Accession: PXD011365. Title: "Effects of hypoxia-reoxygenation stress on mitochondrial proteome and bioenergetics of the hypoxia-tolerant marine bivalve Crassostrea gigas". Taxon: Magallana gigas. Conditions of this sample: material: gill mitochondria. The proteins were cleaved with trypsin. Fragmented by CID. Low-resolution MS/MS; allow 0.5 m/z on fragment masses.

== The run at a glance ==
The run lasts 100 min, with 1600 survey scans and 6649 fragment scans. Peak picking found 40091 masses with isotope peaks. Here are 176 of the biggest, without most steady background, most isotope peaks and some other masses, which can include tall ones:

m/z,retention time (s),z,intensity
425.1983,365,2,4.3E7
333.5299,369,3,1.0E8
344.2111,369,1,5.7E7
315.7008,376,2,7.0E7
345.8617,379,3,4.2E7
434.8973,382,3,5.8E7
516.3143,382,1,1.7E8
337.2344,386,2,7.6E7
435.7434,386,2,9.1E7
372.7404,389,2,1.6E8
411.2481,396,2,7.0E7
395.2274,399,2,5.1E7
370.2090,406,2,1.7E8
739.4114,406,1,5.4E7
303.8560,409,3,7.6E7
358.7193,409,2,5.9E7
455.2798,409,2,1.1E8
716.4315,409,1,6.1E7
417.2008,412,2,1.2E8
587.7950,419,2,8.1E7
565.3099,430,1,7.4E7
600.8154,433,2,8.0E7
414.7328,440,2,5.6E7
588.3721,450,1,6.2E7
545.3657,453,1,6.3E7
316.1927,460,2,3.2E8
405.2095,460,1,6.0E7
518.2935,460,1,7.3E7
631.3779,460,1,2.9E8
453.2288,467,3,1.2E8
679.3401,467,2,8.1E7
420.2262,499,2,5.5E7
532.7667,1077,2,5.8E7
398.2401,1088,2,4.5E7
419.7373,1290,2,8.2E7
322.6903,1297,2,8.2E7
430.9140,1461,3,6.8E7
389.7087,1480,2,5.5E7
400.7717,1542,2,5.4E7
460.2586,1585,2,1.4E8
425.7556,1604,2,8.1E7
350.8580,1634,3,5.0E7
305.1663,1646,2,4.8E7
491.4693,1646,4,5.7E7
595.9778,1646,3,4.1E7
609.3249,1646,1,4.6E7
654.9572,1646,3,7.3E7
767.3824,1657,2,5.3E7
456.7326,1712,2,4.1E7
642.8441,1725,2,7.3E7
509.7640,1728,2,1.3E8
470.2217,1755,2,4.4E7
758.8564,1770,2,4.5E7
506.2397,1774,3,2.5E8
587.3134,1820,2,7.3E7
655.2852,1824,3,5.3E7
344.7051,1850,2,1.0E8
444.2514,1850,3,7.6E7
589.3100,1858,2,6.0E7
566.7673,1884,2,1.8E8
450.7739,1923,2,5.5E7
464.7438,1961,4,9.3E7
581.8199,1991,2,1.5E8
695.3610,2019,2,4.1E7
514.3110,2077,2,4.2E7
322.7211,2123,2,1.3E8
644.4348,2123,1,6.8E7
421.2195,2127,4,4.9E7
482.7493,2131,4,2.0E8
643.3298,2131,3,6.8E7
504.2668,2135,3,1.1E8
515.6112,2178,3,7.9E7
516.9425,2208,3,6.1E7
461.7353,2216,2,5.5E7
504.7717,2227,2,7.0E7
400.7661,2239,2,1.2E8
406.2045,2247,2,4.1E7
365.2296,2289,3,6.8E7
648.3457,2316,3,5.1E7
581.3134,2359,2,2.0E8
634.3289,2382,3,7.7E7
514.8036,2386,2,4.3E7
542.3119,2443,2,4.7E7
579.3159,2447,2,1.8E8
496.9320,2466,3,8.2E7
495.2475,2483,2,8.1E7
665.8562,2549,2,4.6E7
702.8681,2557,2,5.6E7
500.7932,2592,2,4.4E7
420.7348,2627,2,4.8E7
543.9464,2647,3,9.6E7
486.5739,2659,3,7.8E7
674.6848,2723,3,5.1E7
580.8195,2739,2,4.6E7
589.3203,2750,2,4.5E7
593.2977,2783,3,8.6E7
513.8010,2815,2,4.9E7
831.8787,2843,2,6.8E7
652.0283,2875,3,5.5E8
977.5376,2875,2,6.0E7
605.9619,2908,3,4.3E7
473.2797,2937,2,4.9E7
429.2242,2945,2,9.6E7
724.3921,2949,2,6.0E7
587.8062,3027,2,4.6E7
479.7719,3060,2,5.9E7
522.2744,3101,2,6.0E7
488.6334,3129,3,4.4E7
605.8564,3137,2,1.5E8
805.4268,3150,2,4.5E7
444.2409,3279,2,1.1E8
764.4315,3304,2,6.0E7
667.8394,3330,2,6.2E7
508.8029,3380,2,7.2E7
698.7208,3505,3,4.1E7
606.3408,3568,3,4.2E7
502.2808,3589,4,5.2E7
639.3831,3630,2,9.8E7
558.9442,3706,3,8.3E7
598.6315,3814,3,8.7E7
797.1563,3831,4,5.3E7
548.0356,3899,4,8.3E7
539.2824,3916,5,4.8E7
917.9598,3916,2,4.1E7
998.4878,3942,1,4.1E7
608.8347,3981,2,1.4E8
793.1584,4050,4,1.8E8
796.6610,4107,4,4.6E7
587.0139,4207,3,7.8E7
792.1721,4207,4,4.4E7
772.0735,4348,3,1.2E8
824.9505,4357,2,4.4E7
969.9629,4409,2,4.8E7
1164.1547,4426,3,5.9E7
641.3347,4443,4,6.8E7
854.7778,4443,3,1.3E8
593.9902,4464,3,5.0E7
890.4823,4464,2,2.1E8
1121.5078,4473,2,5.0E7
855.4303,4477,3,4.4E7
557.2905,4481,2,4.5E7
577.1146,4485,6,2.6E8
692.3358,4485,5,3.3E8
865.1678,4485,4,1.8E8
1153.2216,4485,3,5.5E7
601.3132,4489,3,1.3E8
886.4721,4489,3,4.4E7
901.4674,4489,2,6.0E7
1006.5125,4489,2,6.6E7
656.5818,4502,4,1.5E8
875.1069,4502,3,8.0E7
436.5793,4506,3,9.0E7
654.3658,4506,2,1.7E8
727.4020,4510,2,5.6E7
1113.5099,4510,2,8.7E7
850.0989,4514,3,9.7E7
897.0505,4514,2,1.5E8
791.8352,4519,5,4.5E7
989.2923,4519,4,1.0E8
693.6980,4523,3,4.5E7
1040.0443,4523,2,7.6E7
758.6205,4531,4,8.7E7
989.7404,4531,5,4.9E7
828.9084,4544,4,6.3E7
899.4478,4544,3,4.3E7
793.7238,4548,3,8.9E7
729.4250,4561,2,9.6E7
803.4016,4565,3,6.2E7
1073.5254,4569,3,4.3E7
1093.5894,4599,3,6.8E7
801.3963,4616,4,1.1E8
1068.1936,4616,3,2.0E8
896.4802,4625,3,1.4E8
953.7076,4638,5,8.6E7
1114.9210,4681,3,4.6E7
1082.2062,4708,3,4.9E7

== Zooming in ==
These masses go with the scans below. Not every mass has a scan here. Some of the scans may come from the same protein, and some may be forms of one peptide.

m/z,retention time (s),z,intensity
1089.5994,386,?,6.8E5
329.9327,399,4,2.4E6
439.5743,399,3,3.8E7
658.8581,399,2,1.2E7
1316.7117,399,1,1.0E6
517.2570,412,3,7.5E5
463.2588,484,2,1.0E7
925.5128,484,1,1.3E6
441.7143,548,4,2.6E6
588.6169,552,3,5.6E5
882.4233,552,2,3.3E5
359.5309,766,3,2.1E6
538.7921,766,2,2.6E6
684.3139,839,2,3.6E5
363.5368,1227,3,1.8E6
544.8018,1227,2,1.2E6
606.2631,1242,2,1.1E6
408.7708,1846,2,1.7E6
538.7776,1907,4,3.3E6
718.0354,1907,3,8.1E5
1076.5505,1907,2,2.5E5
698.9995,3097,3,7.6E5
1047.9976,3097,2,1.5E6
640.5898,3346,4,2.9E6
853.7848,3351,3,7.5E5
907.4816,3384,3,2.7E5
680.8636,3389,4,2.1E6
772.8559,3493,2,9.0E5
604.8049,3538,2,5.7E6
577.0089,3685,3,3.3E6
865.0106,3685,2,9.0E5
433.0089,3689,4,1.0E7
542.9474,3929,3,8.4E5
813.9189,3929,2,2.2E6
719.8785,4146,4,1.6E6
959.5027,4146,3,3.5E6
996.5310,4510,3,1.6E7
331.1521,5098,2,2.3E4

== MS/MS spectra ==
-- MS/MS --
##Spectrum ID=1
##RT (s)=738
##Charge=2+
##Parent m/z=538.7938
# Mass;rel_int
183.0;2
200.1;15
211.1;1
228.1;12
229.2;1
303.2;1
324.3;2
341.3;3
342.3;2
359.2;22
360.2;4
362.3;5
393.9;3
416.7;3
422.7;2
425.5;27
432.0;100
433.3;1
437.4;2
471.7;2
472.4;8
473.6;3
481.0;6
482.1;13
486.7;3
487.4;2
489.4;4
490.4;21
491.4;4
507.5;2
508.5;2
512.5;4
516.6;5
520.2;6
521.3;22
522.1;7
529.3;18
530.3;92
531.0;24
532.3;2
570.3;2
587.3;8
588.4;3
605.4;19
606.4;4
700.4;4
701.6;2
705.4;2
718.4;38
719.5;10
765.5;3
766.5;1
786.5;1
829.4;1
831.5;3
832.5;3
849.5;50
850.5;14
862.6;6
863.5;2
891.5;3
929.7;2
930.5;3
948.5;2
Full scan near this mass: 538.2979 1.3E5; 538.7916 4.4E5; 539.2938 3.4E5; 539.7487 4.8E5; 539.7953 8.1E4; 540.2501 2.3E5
Top hit: NLMIDKNTK, probability 99%
Protein: Succinate--CoA ligase [ADP/GDP-forming] subunit alpha, mitochondrial (A0A8W8INR7, Magallana gigas)
Ions assigned:
* 200.1 = a(2)
* 211.1 = b(2)-NH3
* 228.1 = b(2)
* 341.3 = b(3)-H2O
* 359.2 = b(3)
* 360.2 = b(3) isotope
* 362.3 = y(3)
* 425.5 = y(7)++
* 482.1 = y(8)++
* 490.4 = y(4)
* 491.4 = y(4) isotope
* 605.4 = y(5)
* 606.4 = y(5) isotope
* 700.4 = y(6)-H2O
* 718.4 = y(6)
* 719.5 = y(6) isotope
* 831.5 = y(7)-H2O
* 849.5 = y(7)
* 850.5 = y(7) isotope
* 930.5 = b(8)

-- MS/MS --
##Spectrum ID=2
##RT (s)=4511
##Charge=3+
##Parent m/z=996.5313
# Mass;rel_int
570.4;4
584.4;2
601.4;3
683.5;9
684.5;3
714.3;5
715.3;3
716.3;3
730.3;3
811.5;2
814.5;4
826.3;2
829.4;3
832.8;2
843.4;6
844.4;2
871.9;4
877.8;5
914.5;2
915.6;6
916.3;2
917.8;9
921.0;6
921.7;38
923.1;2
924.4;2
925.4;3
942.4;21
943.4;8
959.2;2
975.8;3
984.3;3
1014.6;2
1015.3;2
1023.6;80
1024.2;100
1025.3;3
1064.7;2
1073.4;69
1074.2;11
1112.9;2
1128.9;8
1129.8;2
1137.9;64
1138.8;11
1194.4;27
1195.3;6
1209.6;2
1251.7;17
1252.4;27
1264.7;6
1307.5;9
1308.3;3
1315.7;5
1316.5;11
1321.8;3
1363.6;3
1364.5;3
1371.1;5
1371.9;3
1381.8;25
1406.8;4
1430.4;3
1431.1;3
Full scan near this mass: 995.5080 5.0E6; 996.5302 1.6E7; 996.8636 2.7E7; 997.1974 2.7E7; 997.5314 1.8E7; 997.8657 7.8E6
Top hit: LIMQDLEVPDGLTSLGYTKDDIPNLVK, probability 90%
Protein: hydroxyacid-oxoacid transhydrogenase (A0A8W8N6S3, Magallana gigas)
Ions assigned:
* 570.4 = y(5)
* 601.4 = b(5)
* 683.5 = y(6)
* 684.5 = y(6) isotope
* 714.3 = b(6)
* 843.4 = b(7)
* 844.4 = b(7) isotope
* 917.8 = y(17)++
* 924.4 = b(8)-H2O
* 925.4 = b(8)-NH3
* 942.4 = b(8)
* 943.4 = b(8) isotope
* 1023.6 = y(19)++
* 1073.4 = y(20)++
* 1137.9 = y(21)++
* 1194.4 = y(22)++ or b(11)-NH3
* 1251.7 = y(23)++
* 1307.5 = b(12)-NH3

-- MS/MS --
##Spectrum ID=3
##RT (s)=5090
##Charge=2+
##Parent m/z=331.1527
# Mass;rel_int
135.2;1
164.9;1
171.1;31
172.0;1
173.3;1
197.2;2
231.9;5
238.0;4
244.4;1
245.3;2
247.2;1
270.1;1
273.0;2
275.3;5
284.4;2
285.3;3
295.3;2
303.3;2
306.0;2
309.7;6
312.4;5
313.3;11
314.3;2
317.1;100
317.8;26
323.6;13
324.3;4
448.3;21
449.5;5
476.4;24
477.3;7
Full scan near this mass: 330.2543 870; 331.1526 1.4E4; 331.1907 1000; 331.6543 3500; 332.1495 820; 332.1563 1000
Top hit: unidentified

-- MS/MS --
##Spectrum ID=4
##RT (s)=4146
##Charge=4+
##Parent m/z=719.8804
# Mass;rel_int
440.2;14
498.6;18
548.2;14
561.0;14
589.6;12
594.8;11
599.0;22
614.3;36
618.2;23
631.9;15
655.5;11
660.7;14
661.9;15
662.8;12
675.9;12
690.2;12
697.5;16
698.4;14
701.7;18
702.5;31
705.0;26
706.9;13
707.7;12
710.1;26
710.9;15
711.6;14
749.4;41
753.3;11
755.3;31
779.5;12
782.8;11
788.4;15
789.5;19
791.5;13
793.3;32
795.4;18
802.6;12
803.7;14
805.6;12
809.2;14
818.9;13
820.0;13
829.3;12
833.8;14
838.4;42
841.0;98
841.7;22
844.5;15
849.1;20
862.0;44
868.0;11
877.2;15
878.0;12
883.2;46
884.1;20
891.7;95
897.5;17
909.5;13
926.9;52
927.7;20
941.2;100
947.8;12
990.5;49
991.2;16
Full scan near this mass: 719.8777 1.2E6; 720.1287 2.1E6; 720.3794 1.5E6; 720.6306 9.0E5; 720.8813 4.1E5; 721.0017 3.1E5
Top hit: FQAPAVPSVVVTPGAEYTDIELTGMRK, probability 90%
Protein: Acetyltransferase component of pyruvate dehydrogenase complex (A0A8W8MV80, Magallana gigas)
Ions assigned:
* 614.3 = b(6)
* 675.9 = b(14)++
* 702.5 = b(15)-H2O++
* 755.3 = y(21)+++
* 841.0 = y(15)++
* 891.7 = y(16)++
* 897.5 = b(9)
* 941.2 = y(17)++
* 990.5 = y(18)++

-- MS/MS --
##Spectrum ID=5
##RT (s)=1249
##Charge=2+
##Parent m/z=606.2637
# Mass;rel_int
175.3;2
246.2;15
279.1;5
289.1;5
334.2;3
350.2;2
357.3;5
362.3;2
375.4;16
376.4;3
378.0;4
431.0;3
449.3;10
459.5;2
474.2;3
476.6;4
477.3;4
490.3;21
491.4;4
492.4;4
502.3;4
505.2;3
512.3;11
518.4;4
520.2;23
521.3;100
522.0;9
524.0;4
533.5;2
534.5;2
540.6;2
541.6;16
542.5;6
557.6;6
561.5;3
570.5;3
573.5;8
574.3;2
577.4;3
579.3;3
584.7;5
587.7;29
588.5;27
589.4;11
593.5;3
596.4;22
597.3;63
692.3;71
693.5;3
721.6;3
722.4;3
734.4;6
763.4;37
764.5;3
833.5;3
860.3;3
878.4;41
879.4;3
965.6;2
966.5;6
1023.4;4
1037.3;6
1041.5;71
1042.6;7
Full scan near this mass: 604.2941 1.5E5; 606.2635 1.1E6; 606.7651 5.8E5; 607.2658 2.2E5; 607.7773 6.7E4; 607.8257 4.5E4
Top hit: AVYDASDDEAR, probability 99%
Protein: hydroxyacid-oxoacid transhydrogenase (A0A8W8N6S3, Magallana gigas)
Ions assigned:
* 175.3 = y(1)
* 246.2 = y(2)
* 334.2 = b(3)
* 357.3 = y(3)-H2O
* 375.4 = y(3)
* 376.4 = y(3) isotope
* 449.3 = b(4)
* 490.3 = y(4)
* 491.4 = y(4) isotope
* 502.3 = b(5)-H2O
* 512.3 = y(9)-H2O++
* 520.2 = b(5)
* 521.3 = y(9)++
* 579.3 = a(6)
* 597.3 = precursor-H2O++
* 692.3 = y(6)
* 722.4 = b(7)
* 763.4 = y(7)
* 764.5 = y(7) isotope
* 860.3 = y(8)-H2O
* 878.4 = y(8)
* 879.4 = y(8) isotope
* 966.5 = b(9)
* 1023.4 = y(9)-H2O
* 1041.5 = y(9)
* 1042.6 = y(9) isotope

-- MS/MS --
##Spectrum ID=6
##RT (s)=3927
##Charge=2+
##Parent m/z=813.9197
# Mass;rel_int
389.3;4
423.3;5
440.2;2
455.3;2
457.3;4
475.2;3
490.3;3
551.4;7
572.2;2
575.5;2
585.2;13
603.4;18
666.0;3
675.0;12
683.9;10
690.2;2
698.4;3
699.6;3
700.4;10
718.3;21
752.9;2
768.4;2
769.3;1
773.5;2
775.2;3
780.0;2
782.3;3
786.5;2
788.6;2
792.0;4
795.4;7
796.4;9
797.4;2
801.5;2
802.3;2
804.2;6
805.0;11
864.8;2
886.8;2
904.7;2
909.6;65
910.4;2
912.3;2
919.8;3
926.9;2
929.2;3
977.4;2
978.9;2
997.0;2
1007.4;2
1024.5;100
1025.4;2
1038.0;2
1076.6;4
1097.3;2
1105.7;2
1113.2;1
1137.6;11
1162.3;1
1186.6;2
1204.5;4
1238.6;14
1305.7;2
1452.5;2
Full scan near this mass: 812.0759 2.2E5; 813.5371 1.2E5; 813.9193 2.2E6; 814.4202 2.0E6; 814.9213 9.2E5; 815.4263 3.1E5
Top hit: FLQTLDPNFQTFR, probability 99%
Protein: Acyl-coenzyme A thioesterase 9, mitochondrial (CGI_10010127, K1QG74, Magallana gigas)
Ions assigned:
* 389.3 = b(3)
* 423.3 = y(3)
* 455.3 = y(7)++
* 490.3 = b(4)
* 551.4 = y(4)
* 585.2 = b(5)-H2O
* 603.4 = b(5)
* 675.0 = y(11)-H2O++
* 683.9 = y(11)++
* 698.4 = y(5)
* 700.4 = b(6)-H2O
* 718.3 = b(6)
* 795.4 = y(6)-NH3
* 805.0 = precursor-H2O++
* 909.6 = y(7)
* 910.4 = y(7) isotope
* 1024.5 = y(8)
* 1025.4 = y(8) isotope
* 1076.6 = b(9)
* 1137.6 = y(9)
* 1204.5 = b(10)
* 1238.6 = y(10)
* 1305.7 = b(11)

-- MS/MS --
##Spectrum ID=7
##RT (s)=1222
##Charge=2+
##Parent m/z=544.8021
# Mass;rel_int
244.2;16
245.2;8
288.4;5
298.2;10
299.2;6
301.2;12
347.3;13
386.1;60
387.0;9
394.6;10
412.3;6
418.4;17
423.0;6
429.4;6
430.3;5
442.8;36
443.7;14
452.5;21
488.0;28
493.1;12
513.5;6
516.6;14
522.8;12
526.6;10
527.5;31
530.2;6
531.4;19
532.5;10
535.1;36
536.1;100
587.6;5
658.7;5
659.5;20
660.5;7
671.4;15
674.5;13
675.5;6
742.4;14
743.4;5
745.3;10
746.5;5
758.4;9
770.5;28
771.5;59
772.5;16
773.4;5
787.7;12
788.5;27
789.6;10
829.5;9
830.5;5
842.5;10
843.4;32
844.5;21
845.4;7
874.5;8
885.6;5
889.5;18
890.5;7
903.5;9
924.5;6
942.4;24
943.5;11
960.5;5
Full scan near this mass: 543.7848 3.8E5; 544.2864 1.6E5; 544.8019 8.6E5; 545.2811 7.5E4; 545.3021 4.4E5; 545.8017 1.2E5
Top hit: GGADEKIASLK, probability 99%
Protein: Succinate--CoA ligase [ADP/GDP-forming] subunit alpha, mitochondrial (A0A8W8INR7, Magallana gigas)
Ions assigned:
* 301.2 = b(4)
* 347.3 = y(3)
* 412.3 = b(5)-H2O
* 418.4 = y(4)
* 452.5 = y(8)++
* 488.0 = y(9)++
* 513.5 = y(5)-H2O
* 516.6 = y(10)++
* 530.2 = a(6)
* 531.4 = y(5)
* 536.1 = precursor-H2O++
* 659.5 = y(6)
* 660.5 = y(6) isotope
* 671.4 = b(7)
* 742.4 = b(8)
* 743.4 = b(8) isotope
* 771.5 = y(7)-NH3
* 772.5 = y(7)-NH3 isotope
* 788.5 = y(7)
* 789.6 = y(7) isotope
* 829.5 = b(9)
* 830.5 = b(9) isotope
* 885.6 = y(8)-H2O
* 903.5 = y(8)
* 924.5 = b(10)-H2O
* 942.4 = b(10)
* 943.5 = b(10) isotope

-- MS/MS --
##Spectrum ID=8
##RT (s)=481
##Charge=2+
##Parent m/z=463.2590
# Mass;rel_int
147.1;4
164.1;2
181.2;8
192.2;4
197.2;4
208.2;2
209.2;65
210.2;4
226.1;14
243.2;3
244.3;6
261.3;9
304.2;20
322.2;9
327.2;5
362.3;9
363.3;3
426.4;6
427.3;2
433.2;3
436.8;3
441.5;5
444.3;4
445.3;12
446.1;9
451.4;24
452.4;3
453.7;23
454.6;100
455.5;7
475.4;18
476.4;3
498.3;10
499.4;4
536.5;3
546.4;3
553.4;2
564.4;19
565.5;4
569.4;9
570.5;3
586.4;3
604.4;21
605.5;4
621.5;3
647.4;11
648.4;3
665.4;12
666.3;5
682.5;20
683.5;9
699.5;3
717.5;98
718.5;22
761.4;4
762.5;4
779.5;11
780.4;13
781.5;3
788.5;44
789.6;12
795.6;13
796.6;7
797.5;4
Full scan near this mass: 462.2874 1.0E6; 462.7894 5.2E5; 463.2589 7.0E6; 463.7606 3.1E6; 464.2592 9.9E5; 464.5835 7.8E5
Top hit: HALEITNK, probability 99%
Protein: hydroxyacid-oxoacid transhydrogenase (A0A8W8N6S3, Magallana gigas)
Ions assigned:
* 147.1 = y(1)
* 181.2 = a(2)
* 209.2 = b(2)
* 243.2 = y(2)-H2O
* 244.3 = y(2)-NH3
* 261.3 = y(2)
* 304.2 = b(3)-H2O
* 322.2 = b(3)
* 362.3 = y(3)
* 363.3 = y(3) isotope
* 433.2 = b(4)-H2O
* 451.4 = b(4)
* 452.4 = b(4) isotope
* 454.6 = precursor-H2O++
* 475.4 = y(4)
* 476.4 = y(4) isotope
* 546.4 = b(5)-H2O
* 564.4 = b(5)
* 565.5 = b(5) isotope
* 586.4 = y(5)-H2O
* 604.4 = y(5)
* 605.5 = y(5) isotope
* 647.4 = b(6)-H2O
* 648.4 = b(6)-H2O isotope
* 665.4 = b(6)
* 666.3 = b(6) isotope
* 699.5 = y(6)-H2O
* 717.5 = y(6)
* 718.5 = y(6) isotope
* 761.4 = b(7)-H2O
* 779.5 = b(7)
* 788.5 = y(7)
* 789.6 = y(7) isotope

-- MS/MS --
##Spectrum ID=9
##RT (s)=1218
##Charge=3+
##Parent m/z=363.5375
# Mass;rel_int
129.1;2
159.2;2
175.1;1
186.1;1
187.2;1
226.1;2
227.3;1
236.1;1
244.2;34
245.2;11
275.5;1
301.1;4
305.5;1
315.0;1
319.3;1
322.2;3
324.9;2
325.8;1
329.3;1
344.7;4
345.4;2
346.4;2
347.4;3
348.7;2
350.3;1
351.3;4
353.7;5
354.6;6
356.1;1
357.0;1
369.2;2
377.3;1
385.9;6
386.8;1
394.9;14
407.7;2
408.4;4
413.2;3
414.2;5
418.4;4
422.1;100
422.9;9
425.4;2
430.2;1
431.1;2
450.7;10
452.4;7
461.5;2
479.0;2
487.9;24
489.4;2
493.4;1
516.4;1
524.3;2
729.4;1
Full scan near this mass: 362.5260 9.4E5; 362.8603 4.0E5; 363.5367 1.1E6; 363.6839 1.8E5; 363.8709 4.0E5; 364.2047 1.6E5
Same neutral mass as scan 7, in a different charge state and at about the same time. Recurring here: scan 7's b(4), y(3), y(4), y(8)++ and y(9)++.
Top hit: GGADEKIASLK, probability 99%
Protein: Succinate--CoA ligase [ADP/GDP-forming] subunit alpha, mitochondrial (A0A8W8INR7, Magallana gigas)
Ions assigned:
* 301.1 = b(4)
* 347.4 = y(3)
* 385.9 = y(7)-H2O++
* 394.9 = y(7)++
* 418.4 = y(4)
* 452.4 = y(8)++
* 487.9 = y(9)++

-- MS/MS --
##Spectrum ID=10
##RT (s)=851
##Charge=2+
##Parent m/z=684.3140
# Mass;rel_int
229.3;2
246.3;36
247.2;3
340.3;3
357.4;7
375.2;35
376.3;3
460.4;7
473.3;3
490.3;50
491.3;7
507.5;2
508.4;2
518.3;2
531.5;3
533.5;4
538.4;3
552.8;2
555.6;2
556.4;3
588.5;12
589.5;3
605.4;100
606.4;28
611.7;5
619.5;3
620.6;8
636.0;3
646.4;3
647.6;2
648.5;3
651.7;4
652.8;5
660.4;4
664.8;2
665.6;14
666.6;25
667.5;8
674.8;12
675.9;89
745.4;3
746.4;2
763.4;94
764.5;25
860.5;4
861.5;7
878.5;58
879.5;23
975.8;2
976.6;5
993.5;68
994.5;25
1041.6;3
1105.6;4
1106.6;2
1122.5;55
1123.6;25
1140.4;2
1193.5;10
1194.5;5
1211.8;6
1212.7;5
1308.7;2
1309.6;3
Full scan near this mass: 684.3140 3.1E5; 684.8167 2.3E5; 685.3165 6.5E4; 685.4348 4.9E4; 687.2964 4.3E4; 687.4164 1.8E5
Relative to scan 5, the neutral mass is about 156.10 Da heavier. The peaks in common include that scan's y(2), y(3), y(7) and y(9). Shifted by that mass: that scan's b(9) to 1122.5 (b(10) here).
Top hit: RAVYDASDDEAR, probability 99%
Protein: hydroxyacid-oxoacid transhydrogenase (A0A8W8N6S3, Magallana gigas)
Ions assigned:
* 229.3 = y(2)-NH3
* 246.3 = y(2)
* 375.2 = y(3)
* 376.3 = y(3) isotope
* 490.3 = y(4) or b(4)
* 588.5 = b(5)-NH3 or b(11)-H2O++
* 605.4 = y(5) or b(5)
* 674.8 = precursor-H2O++
* 763.4 = y(7)
* 764.5 = y(7) isotope
* 878.5 = y(8) or b(8)
* 976.6 = b(9)-NH3
* 993.5 = b(9)
* 994.5 = b(9) isotope
* 1041.6 = y(9)
* 1122.5 = b(10)
* 1123.6 = b(10) isotope
* 1193.5 = b(11)

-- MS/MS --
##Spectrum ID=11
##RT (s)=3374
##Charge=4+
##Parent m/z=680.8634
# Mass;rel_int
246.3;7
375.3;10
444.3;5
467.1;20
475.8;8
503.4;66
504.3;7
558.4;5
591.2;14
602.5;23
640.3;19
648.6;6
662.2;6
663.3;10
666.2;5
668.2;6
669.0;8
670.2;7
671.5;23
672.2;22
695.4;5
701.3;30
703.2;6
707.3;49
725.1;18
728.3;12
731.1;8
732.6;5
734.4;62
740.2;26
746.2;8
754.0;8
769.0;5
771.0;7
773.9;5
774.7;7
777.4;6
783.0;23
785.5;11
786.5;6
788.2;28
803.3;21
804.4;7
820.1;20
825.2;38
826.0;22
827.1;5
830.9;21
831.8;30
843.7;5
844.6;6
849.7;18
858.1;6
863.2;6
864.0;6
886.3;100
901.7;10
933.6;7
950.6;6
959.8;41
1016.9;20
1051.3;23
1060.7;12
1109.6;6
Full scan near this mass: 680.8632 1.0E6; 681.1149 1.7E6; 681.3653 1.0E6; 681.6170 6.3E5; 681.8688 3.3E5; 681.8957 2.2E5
Top hit: MVGGVSPGKGGQVHLGLPVFNSVQEAR, probability 99%
Protein: Succinate--CoA ligase [ADP/GDP-forming] subunit alpha, mitochondrial (A0A8W8INR7, Magallana gigas)
Ions assigned:
* 246.3 = y(2)
* 375.3 = y(3)
* 444.3 = b(5)
* 475.8 = y(8)++
* 503.4 = y(4)
* 504.3 = y(4) isotope
* 591.2 = b(19)+++
* 602.5 = y(5)
* 640.3 = b(20)+++
* 671.5 = y(6)-H2O
* 703.2 = b(15)++
* 707.3 = b(22)+++
* 731.1 = y(21)+++
* 740.2 = b(23)+++
* 783.0 = b(24)+++
* 785.5 = y(7)-H2O or a(9)
* 788.2 = b(17)++
* 803.3 = y(7)
* 804.4 = y(7) isotope
* 849.7 = b(26)+++
* 886.3 = b(19)++
* 933.6 = y(8)-NH3
* 959.8 = b(20)++
* 1016.9 = b(21)++
* 1051.3 = b(22)-H2O++
* 1109.6 = b(23)++

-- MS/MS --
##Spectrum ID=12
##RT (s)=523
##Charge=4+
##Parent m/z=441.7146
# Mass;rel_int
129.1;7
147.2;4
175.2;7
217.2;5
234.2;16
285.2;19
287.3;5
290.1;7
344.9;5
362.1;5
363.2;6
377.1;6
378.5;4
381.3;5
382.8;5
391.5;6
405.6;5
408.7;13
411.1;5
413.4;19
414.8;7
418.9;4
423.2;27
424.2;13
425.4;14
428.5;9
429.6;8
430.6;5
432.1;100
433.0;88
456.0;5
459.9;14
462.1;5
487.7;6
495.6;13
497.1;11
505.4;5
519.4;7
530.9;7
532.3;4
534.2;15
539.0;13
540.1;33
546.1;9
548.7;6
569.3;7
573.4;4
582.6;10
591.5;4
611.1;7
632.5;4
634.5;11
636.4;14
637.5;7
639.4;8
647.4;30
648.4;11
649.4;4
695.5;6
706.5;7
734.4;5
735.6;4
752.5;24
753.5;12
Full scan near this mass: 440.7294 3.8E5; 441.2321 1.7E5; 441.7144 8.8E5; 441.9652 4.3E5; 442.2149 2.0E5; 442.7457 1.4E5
Top hit: DKHYGSSAYSVHGVEK, probability 99%
Protein: Cathepsin B-like cysteine proteinase (CGI_10027022, K1QS40, Magallana gigas)
Ions assigned:
* 147.2 = y(1)
* 285.2 = y(5)++
* 381.3 = b(3)
* 432.1 = y(4)
* 459.9 = y(8)++
* 495.6 = y(9)++
* 497.1 = b(14)+++ or b(9)-NH3++
* 505.4 = b(9)++
* 539.0 = y(10)++
* 569.3 = y(5)
* 582.6 = y(11)++
* 695.5 = b(13)++

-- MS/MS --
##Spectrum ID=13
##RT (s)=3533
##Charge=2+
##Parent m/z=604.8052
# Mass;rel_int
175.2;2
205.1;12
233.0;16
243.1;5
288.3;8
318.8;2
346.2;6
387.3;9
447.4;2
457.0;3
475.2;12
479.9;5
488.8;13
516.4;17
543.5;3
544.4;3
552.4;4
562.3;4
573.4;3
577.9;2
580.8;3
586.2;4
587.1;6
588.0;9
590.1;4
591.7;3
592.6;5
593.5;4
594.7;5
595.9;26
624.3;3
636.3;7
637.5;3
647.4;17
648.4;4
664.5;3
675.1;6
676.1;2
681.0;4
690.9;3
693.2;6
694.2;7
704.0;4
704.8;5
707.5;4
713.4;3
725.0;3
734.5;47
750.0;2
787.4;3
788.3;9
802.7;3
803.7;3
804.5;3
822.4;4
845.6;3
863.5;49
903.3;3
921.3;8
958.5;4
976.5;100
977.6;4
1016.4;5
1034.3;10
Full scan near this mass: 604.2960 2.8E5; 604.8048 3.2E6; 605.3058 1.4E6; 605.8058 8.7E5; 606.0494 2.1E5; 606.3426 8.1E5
Top hit: TMLESMEVLR, probability 99%
Protein: Succinate--CoA ligase [ADP/GDP-forming] subunit alpha, mitochondrial (A0A8W8INR7, Magallana gigas)
Ions assigned:
* 175.2 = y(1)
* 205.1 = a(2)
* 233.0 = b(2)
* 288.3 = y(2)
* 346.2 = b(3)
* 387.3 = y(3)
* 447.4 = a(4)
* 475.2 = b(4)
* 488.8 = y(8)++
* 516.4 = y(4)
* 562.3 = b(5)
* 595.9 = precursor-H2O++
* 647.4 = y(5)
* 648.4 = y(5) isotope
* 693.2 = b(6)
* 734.5 = y(6)
* 804.5 = b(7)-H2O
* 822.4 = b(7)
* 863.5 = y(7)
* 903.3 = b(8)-H2O
* 921.3 = b(8)
* 958.5 = y(8)-H2O
* 976.5 = y(8)
* 977.6 = y(8) isotope
* 1016.4 = b(9)-H2O
* 1034.3 = b(9)

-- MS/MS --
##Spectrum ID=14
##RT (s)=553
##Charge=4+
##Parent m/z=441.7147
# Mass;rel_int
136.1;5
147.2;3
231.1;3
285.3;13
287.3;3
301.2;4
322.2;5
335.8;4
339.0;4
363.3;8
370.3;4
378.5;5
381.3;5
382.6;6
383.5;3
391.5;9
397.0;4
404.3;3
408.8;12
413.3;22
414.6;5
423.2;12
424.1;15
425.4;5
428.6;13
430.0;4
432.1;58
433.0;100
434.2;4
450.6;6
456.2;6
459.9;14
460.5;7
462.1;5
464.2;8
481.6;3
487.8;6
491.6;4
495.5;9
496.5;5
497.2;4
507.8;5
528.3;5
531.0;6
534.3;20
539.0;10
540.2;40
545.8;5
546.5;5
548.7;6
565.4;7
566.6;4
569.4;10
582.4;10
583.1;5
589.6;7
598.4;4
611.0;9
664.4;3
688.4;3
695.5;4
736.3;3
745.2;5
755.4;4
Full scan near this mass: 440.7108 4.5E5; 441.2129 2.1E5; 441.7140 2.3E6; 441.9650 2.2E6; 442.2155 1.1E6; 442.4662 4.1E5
The same precursor as scan 12 and at about the same time. The peaks in common include that scan's y(1), y(4), y(5), y(5)++, y(8)++, y(9)++, y(10)++ and y(11)++.
Top hit: DKHYGSSAYSVHGVEK, probability 99%
Protein: Cathepsin B-like cysteine proteinase (CGI_10027022, K1QS40, Magallana gigas)
Ions assigned:
* 136.1 = imm Y
* 147.2 = y(1)
* 285.3 = y(5)++
* 363.3 = b(3)-H2O
* 424.1 = b(8)++
* 432.1 = y(4)
* 459.9 = y(8)++
* 464.2 = b(13)+++
* 495.5 = y(9)++
* 539.0 = y(10)++
* 569.4 = y(5)
* 582.4 = y(11)++
* 611.0 = y(12)++
* 688.4 = b(6)
* 755.4 = y(7)

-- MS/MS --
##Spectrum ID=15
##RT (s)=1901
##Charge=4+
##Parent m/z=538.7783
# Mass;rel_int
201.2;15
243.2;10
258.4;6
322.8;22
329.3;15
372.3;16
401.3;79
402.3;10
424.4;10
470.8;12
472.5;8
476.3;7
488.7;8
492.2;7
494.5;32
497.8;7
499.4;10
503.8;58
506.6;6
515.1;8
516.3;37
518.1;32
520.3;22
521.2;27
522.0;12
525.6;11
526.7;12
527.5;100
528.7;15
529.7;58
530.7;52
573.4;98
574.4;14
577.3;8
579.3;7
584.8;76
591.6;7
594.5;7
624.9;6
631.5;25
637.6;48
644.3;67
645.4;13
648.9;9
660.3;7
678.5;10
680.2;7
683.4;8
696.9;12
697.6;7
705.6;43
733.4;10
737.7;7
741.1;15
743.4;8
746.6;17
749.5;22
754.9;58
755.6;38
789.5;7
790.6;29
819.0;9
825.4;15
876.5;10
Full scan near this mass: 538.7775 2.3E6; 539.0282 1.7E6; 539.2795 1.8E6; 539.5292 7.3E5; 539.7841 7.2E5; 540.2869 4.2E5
Top hit: NQEPVEKDKEVLVAGDPER, probability 99%
Protein: Malate dehydrogenase (CGI_10025422, K1R109, Magallana gigas)
Ions assigned:
* 201.2 = y(3)++
* 243.2 = b(2)
* 322.8 = y(6)++
* 372.3 = b(3)
* 401.3 = y(3)
* 402.3 = y(3) isotope
* 470.8 = b(8)++ or b(12)+++
* 503.8 = b(13)+++
* 516.3 = y(4)
* 527.5 = b(14)+++
* 573.4 = y(5)
* 574.4 = y(5) isotope
* 584.8 = b(16)+++
* 637.6 = y(17)+++
* 644.3 = y(6)
* 645.4 = y(6) isotope
* 648.9 = b(11)++
* 705.6 = b(12)++
* 743.4 = y(7)
* 754.9 = b(13)++
* 790.6 = b(14)++
* 819.0 = b(15)++
* 825.4 = b(7)
* 876.5 = b(16)++

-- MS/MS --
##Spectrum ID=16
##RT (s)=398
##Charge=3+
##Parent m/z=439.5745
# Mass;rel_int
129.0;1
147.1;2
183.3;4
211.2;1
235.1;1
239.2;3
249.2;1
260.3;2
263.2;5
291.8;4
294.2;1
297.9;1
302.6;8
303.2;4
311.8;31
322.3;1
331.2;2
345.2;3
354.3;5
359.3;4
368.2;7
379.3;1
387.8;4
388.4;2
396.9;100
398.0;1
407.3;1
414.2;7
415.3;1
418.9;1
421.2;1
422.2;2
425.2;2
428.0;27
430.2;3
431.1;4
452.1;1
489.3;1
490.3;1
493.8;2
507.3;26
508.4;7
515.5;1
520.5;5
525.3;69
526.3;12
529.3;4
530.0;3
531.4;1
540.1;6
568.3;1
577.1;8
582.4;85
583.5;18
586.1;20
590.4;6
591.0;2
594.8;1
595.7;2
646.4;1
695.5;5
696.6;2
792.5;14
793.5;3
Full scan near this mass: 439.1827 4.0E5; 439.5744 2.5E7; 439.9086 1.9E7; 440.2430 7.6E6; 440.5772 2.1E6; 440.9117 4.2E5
Top hit: HTTGQPLGGHAIK, probability 99%
Protein: Cathepsin B-like cysteine proteinase (CGI_10027022, K1QS40, Magallana gigas)
Ions assigned:
* 147.1 = y(1)
* 239.2 = b(2)
* 291.8 = y(6)++
* 311.8 = b(6)++
* 359.3 = b(7)-H2O++
* 368.2 = b(7)++
* 396.9 = y(8)++ or b(8)++
* 507.3 = b(5)-H2O or y(5)-H2O
* 525.3 = b(5) or y(5)
* 529.3 = b(11)++
* 577.1 = b(12)-H2O++
* 582.4 = y(6)
* 583.5 = y(6) isotope
* 586.1 = b(12)++
* 590.4 = y(12)++
* 695.5 = y(7)
* 696.6 = y(7) isotope
* 792.5 = y(8) or b(8)

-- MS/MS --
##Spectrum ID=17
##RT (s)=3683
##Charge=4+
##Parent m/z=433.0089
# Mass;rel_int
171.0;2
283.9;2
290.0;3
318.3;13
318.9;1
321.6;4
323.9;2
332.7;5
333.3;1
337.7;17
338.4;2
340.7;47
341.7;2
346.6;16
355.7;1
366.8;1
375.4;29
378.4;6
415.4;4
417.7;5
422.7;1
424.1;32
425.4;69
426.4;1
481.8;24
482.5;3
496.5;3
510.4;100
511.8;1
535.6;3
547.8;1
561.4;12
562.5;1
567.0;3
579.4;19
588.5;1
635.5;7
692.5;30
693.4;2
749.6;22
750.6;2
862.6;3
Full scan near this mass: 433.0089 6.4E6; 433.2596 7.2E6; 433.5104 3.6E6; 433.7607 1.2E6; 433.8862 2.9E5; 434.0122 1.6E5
Top hit: EIRPTLGIVDPLHLR, probability 99%
Protein: hydroxyacid-oxoacid transhydrogenase (A0A8W8N6S3, Magallana gigas)
Ions assigned:
* 318.3 = y(5)++
* 340.7 = y(9)+++
* 375.4 = b(7)-H2O++
* 378.4 = y(10)+++
* 425.4 = y(3)
* 426.4 = y(3) isotope
* 510.4 = y(9)++
* 567.0 = y(10)++
* 579.4 = b(5)-H2O
* 635.5 = y(5)
* 692.5 = b(6)-H2O
* 693.4 = b(6)-H2O isotope
* 749.6 = b(7)-H2O
* 862.6 = b(8)-H2O

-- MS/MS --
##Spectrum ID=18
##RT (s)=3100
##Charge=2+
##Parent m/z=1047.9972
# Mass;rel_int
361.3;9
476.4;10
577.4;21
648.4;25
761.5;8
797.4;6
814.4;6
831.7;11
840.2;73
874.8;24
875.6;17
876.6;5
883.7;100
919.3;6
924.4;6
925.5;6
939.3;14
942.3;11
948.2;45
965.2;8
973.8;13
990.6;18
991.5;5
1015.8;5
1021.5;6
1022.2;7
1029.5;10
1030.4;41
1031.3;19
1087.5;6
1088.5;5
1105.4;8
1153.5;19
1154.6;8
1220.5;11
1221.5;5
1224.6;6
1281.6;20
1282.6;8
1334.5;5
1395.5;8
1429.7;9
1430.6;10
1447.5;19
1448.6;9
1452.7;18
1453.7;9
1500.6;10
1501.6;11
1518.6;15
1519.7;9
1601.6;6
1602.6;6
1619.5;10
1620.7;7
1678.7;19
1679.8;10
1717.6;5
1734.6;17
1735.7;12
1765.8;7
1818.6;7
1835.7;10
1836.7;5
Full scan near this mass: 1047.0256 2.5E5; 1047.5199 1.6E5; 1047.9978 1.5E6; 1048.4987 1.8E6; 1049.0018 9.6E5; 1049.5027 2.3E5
Top hit: TVESPEGNGAYDNLATDTKL, probability 99%
Protein: Ig-like domain-containing protein (A0A8W8KRN5, Magallana gigas)
Ions assigned:
* 361.3 = y(3)
* 476.4 = y(4)
* 577.4 = y(5) or y(10)++
* 648.4 = y(6)
* 761.5 = y(7)
* 797.4 = b(8)-NH3
* 814.4 = b(8)
* 840.2 = y(16)++
* 883.7 = y(17)++
* 924.4 = b(10)-H2O
* 942.3 = b(10)
* 948.2 = y(18)++
* 990.6 = y(9)
* 991.5 = y(9) isotope
* 1087.5 = b(11)-H2O
* 1105.4 = b(11)
* 1153.5 = y(10)
* 1154.6 = y(10) isotope
* 1220.5 = b(12)
* 1221.5 = b(12) isotope
* 1224.6 = y(11)
* 1281.6 = y(12)
* 1282.6 = y(12) isotope
* 1334.5 = b(13)
* 1395.5 = y(13)
* 1429.7 = b(14)-H2O
* 1430.6 = b(14)-NH3
* 1447.5 = b(14)
* 1448.6 = b(14) isotope
* 1452.7 = y(14)
* 1453.7 = y(14) isotope
* 1500.6 = b(15)-H2O
* 1501.6 = b(15)-NH3
* 1518.6 = b(15)
* 1519.7 = b(15) isotope
* 1601.6 = b(16)-H2O
* 1619.5 = b(16)
* 1620.7 = b(16) isotope
* 1678.7 = y(16)
* 1679.8 = y(16) isotope
* 1717.6 = b(17)-NH3
* 1734.6 = b(17)
* 1735.7 = b(17) isotope
* 1765.8 = y(17)
* 1818.6 = b(18)-NH3
* 1835.7 = b(18)
* 1836.7 = b(18) isotope

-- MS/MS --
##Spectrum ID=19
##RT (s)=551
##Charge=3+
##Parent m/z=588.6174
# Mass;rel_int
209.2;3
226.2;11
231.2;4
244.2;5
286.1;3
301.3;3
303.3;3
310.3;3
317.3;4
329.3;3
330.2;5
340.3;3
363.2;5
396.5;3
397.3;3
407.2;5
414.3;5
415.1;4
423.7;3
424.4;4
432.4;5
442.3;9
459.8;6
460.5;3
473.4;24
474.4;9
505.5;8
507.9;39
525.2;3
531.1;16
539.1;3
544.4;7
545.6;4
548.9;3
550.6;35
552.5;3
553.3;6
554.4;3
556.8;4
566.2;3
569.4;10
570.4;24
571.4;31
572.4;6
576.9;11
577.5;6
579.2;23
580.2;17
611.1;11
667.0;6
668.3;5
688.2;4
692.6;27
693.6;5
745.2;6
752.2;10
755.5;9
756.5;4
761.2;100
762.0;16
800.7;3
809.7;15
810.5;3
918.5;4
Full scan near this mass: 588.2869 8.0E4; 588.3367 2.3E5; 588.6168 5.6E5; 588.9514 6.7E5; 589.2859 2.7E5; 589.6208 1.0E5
The same neutral mass as scan 14, at another charge and at about the same time. The peaks in common include scan 14's y(4), y(5), y(7), y(8)++, y(10)++ and y(12)++.
Top hit: DKHYGSSAYSVHGVEK, probability 99%
Protein: Cathepsin B-like cysteine proteinase (CGI_10027022, K1QS40, Magallana gigas)
Ions assigned:
* 226.2 = b(2)-H2O
* 244.2 = b(2)
* 363.2 = b(3)-H2O
* 414.3 = y(4)-H2O
* 432.4 = y(4)
* 459.8 = y(8)++
* 505.5 = b(9)++
* 507.9 = y(14)+++
* 539.1 = y(10)++
* 548.9 = b(10)++
* 550.6 = y(15)+++
* 569.4 = y(5)
* 611.1 = y(12)++
* 667.0 = b(12)++
* 668.3 = y(6)
* 692.6 = y(13)++
* 752.2 = y(14)-H2O++
* 755.5 = y(7)
* 756.5 = y(7) isotope
* 761.2 = y(14)++
* 809.7 = b(15)++
* 918.5 = y(8)

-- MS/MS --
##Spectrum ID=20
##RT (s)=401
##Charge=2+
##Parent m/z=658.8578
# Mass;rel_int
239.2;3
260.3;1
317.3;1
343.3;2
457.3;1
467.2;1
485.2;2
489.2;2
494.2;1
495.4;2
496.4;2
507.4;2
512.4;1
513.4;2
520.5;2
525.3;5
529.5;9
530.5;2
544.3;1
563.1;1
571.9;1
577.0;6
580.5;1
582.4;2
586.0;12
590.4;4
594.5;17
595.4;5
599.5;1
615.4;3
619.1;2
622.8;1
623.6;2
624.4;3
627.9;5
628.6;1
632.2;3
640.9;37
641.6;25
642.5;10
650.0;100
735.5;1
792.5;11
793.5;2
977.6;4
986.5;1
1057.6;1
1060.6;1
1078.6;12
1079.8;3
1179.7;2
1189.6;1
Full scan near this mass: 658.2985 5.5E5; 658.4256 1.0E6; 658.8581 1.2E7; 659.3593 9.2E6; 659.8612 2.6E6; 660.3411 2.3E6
The same neutral mass as scan 16, at another charge and at about the same time. Recurring here: scan 16's b(2), b(11)++, b(12)++, y(6) and y(12)++.
Top hit: HTTGQPLGGHAIK, probability 99%
Protein: Cathepsin B-like cysteine proteinase (CGI_10027022, K1QS40, Magallana gigas)
Ions assigned:
* 239.2 = b(2)
* 260.3 = y(2)
* 529.5 = b(11)++
* 582.4 = y(6)
* 586.0 = b(12)++
* 590.4 = y(12)++
* 650.0 = precursor-H2O++
* 792.5 = y(8)
* 793.5 = y(8) isotope
* 977.6 = y(10)
* 986.5 = b(10)
* 1057.6 = b(11)
* 1078.6 = y(11)
* 1079.8 = y(11) isotope

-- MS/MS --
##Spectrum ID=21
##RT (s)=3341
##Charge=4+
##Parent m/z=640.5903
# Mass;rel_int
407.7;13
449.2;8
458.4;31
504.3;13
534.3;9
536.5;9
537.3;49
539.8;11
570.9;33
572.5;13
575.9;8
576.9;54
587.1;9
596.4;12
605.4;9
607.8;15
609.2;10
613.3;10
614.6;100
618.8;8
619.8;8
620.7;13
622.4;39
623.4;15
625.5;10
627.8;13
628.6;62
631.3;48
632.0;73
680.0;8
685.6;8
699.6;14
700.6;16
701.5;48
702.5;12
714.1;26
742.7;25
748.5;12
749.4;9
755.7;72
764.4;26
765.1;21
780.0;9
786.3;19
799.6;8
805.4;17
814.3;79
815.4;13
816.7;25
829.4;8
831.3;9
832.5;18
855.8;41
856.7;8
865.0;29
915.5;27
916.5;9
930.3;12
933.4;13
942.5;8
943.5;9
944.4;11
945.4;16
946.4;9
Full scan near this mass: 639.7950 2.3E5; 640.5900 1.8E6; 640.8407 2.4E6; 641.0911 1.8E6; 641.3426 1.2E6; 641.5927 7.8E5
Top hit: GGADEKIASLKEAGVTVTMSPAEIGK, probability 99%
Protein: Succinate--CoA ligase [ADP/GDP-forming] subunit alpha, mitochondrial (A0A8W8INR7, Magallana gigas)
Ions assigned:
* 576.9 = b(18)+++
* 614.6 = y(6)
* 701.5 = y(7)
* 702.5 = y(7) isotope
* 714.1 = b(15)++
* 755.7 = b(16)-H2O++
* 814.3 = b(17)++
* 832.5 = y(8)
* 855.8 = b(18)-H2O++
* 930.3 = b(19)++
* 933.4 = y(9)
* 942.5 = b(10)
* 945.4 = y(19)++

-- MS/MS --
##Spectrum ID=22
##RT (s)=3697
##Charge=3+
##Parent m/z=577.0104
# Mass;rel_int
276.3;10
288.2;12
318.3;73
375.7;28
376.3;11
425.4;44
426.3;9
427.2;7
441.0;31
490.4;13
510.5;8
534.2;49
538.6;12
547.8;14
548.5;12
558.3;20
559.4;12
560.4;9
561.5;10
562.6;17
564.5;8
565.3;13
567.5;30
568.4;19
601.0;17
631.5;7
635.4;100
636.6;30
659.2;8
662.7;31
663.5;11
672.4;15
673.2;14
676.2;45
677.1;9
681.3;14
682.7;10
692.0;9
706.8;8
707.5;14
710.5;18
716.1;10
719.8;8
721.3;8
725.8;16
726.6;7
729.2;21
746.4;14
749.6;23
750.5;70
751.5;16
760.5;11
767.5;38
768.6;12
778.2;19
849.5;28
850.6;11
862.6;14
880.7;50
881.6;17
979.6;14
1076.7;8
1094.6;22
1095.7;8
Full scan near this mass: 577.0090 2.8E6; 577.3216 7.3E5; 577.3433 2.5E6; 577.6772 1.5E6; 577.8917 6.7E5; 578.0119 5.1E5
Same neutral mass as scan 17, in a different charge state and at about the same time. Shared peaks include scan 17's y(5), y(5)++ and y(9)++.
Top hit: EIRPTLGIVDPLHLR, probability 99%
Protein: hydroxyacid-oxoacid transhydrogenase (A0A8W8N6S3, Magallana gigas)
Ions assigned:
* 288.2 = y(2)
* 318.3 = y(5)++
* 425.4 = y(3) or y(7)++
* 441.0 = b(8)++
* 490.4 = b(9)++
* 510.5 = y(9)++
* 534.2 = y(14)+++
* 547.8 = b(10)++
* 635.4 = y(5)
* 636.6 = y(5) isotope
* 710.5 = b(6)
* 721.3 = b(13)++
* 750.5 = y(6)
* 751.5 = y(6) isotope
* 767.5 = b(7)
* 768.6 = b(7) isotope
* 778.2 = b(14)++
* 849.5 = y(7)
* 850.6 = y(7) isotope
* 880.7 = b(8)
* 881.6 = b(8) isotope
* 979.6 = b(9)
* 1076.7 = b(10)-H2O
* 1094.6 = b(10)
* 1095.7 = b(10) isotope

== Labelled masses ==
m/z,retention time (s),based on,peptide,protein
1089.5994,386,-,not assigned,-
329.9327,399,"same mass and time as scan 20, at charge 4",HTTGQPLGGHAIK,Cathepsin B-like cysteine proteinase (K1QS40)
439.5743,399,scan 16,HTTGQPLGGHAIK,Cathepsin B-like cysteine proteinase (K1QS40)
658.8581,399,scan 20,HTTGQPLGGHAIK,Cathepsin B-like cysteine proteinase (K1QS40)
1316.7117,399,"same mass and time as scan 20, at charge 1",HTTGQPLGGHAIK,Cathepsin B-like cysteine proteinase (K1QS40)
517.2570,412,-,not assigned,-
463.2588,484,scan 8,HALEITNK,hydroxyacid-oxoacid transhydrogenase (A0A8W8N6S3)
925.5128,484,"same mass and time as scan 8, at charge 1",HALEITNK,hydroxyacid-oxoacid transhydrogenase (A0A8W8N6S3)
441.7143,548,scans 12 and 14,DKHYGSSAYSVHGVEK,Cathepsin B-like cysteine proteinase (K1QS40)
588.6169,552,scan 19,DKHYGSSAYSVHGVEK,Cathepsin B-like cysteine proteinase (K1QS40)
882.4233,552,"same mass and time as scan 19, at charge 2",DKHYGSSAYSVHGVEK,Cathepsin B-like cysteine proteinase (K1QS40)
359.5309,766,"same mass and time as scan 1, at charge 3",NLMIDKNTK,"Succinate--CoA ligase [ADP/GDP-forming] subunit alpha, mitochondrial (A0A8W8INR7)"
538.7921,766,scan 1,NLMIDKNTK,"Succinate--CoA ligase [ADP/GDP-forming] subunit alpha, mitochondrial (A0A8W8INR7)"
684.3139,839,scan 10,RAVYDASDDEAR,hydroxyacid-oxoacid transhydrogenase (A0A8W8N6S3)
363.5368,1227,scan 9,GGADEKIASLK,"Succinate--CoA ligase [ADP/GDP-forming] subunit alpha, mitochondrial (A0A8W8INR7)"
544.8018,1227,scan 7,GGADEKIASLK,"Succinate--CoA ligase [ADP/GDP-forming] subunit alpha, mitochondrial (A0A8W8INR7)"
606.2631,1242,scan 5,AVYDASDDEAR,hydroxyacid-oxoacid transhydrogenase (A0A8W8N6S3)
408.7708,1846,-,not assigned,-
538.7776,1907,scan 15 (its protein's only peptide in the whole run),NQEPVEKDKEVLVAGDPER,Malate dehydrogenase (K1R109) (rests on one peptide)
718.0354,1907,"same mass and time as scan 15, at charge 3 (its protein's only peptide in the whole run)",NQEPVEKDKEVLVAGDPER,Malate dehydrogenase (K1R109) (rests on one peptide)
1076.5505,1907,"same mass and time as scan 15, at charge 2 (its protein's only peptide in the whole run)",NQEPVEKDKEVLVAGDPER,Malate dehydrogenase (K1R109) (rests on one peptide)
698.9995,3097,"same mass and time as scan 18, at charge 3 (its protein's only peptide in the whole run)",TVESPEGNGAYDNLATDTKL,Ig-like domain-containing protein (A0A8W8KRN5) (rests on one peptide)
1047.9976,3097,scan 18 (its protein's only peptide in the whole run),TVESPEGNGAYDNLATDTKL,Ig-like domain-containing protein (A0A8W8KRN5) (rests on one peptide)
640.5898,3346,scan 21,GGADEKIASLKEAGVTVTMSPAEIGK,"Succinate--CoA ligase [ADP/GDP-forming] subunit alpha, mitochondrial (A0A8W8INR7)"
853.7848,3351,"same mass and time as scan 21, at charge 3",GGADEKIASLKEAGVTVTMSPAEIGK,"Succinate--CoA ligase [ADP/GDP-forming] subunit alpha, mitochondrial (A0A8W8INR7)"
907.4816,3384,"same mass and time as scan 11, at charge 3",MVGGVSPGKGGQVHLGLPVFNSVQEAR,"Succinate--CoA ligase [ADP/GDP-forming] subunit alpha, mitochondrial (A0A8W8INR7)"
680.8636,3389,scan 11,MVGGVSPGKGGQVHLGLPVFNSVQEAR,"Succinate--CoA ligase [ADP/GDP-forming] subunit alpha, mitochondrial (A0A8W8INR7)"
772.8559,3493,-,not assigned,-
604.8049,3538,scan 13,TMLESMEVLR,"Succinate--CoA ligase [ADP/GDP-forming] subunit alpha, mitochondrial (A0A8W8INR7)"
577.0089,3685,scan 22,EIRPTLGIVDPLHLR,hydroxyacid-oxoacid transhydrogenase (A0A8W8N6S3)
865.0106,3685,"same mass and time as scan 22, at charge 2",EIRPTLGIVDPLHLR,hydroxyacid-oxoacid transhydrogenase (A0A8W8N6S3)
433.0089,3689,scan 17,EIRPTLGIVDPLHLR,hydroxyacid-oxoacid transhydrogenase (A0A8W8N6S3)
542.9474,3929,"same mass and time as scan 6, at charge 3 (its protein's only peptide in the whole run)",FLQTLDPNFQTFR,"Acyl-coenzyme A thioesterase 9, mitochondrial (K1QG74) (rests on one peptide)"
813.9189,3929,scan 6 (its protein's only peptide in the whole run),FLQTLDPNFQTFR,"Acyl-coenzyme A thioesterase 9, mitochondrial (K1QG74) (rests on one peptide)"
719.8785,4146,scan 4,FQAPAVPSVVVTPGAEYTDIELTGMRK,Acetyltransferase component of pyruvate dehydrogenase complex (A0A8W8MV80)
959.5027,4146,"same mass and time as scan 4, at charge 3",FQAPAVPSVVVTPGAEYTDIELTGMRK,Acetyltransferase component of pyruvate dehydrogenase complex (A0A8W8MV80)
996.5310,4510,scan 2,LIMQDLEVPDGLTSLGYTKDDIPNLVK,hydroxyacid-oxoacid transhydrogenase (A0A8W8N6S3)
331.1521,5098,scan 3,not assigned,-

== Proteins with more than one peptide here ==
- Scans 1, 7, 9, 11, 13 and 21: 5 peptides of Succinate--CoA ligase [ADP/GDP-forming] subunit alpha, mitochondrial (A0A8W8INR7, Magallana gigas). These scans cover residues 29-37, 62-88 and 289-324 of its 328 residues.
- Scans 2, 5, 8, 10, 17 and 22: 5 peptides of hydroxyacid-oxoacid transhydrogenase (A0A8W8N6S3, Magallana gigas). These scans cover residues 216-230, 286-293, 297-308 and 410-436 of its 468 residues.
- Scans 12, 14, 16, 19 and 20: 2 peptides of Cathepsin B-like cysteine proteinase (CGI_10027022, K1QS40, Magallana gigas). These scans cover residues 231-246 and 277-289 of its 341 residues.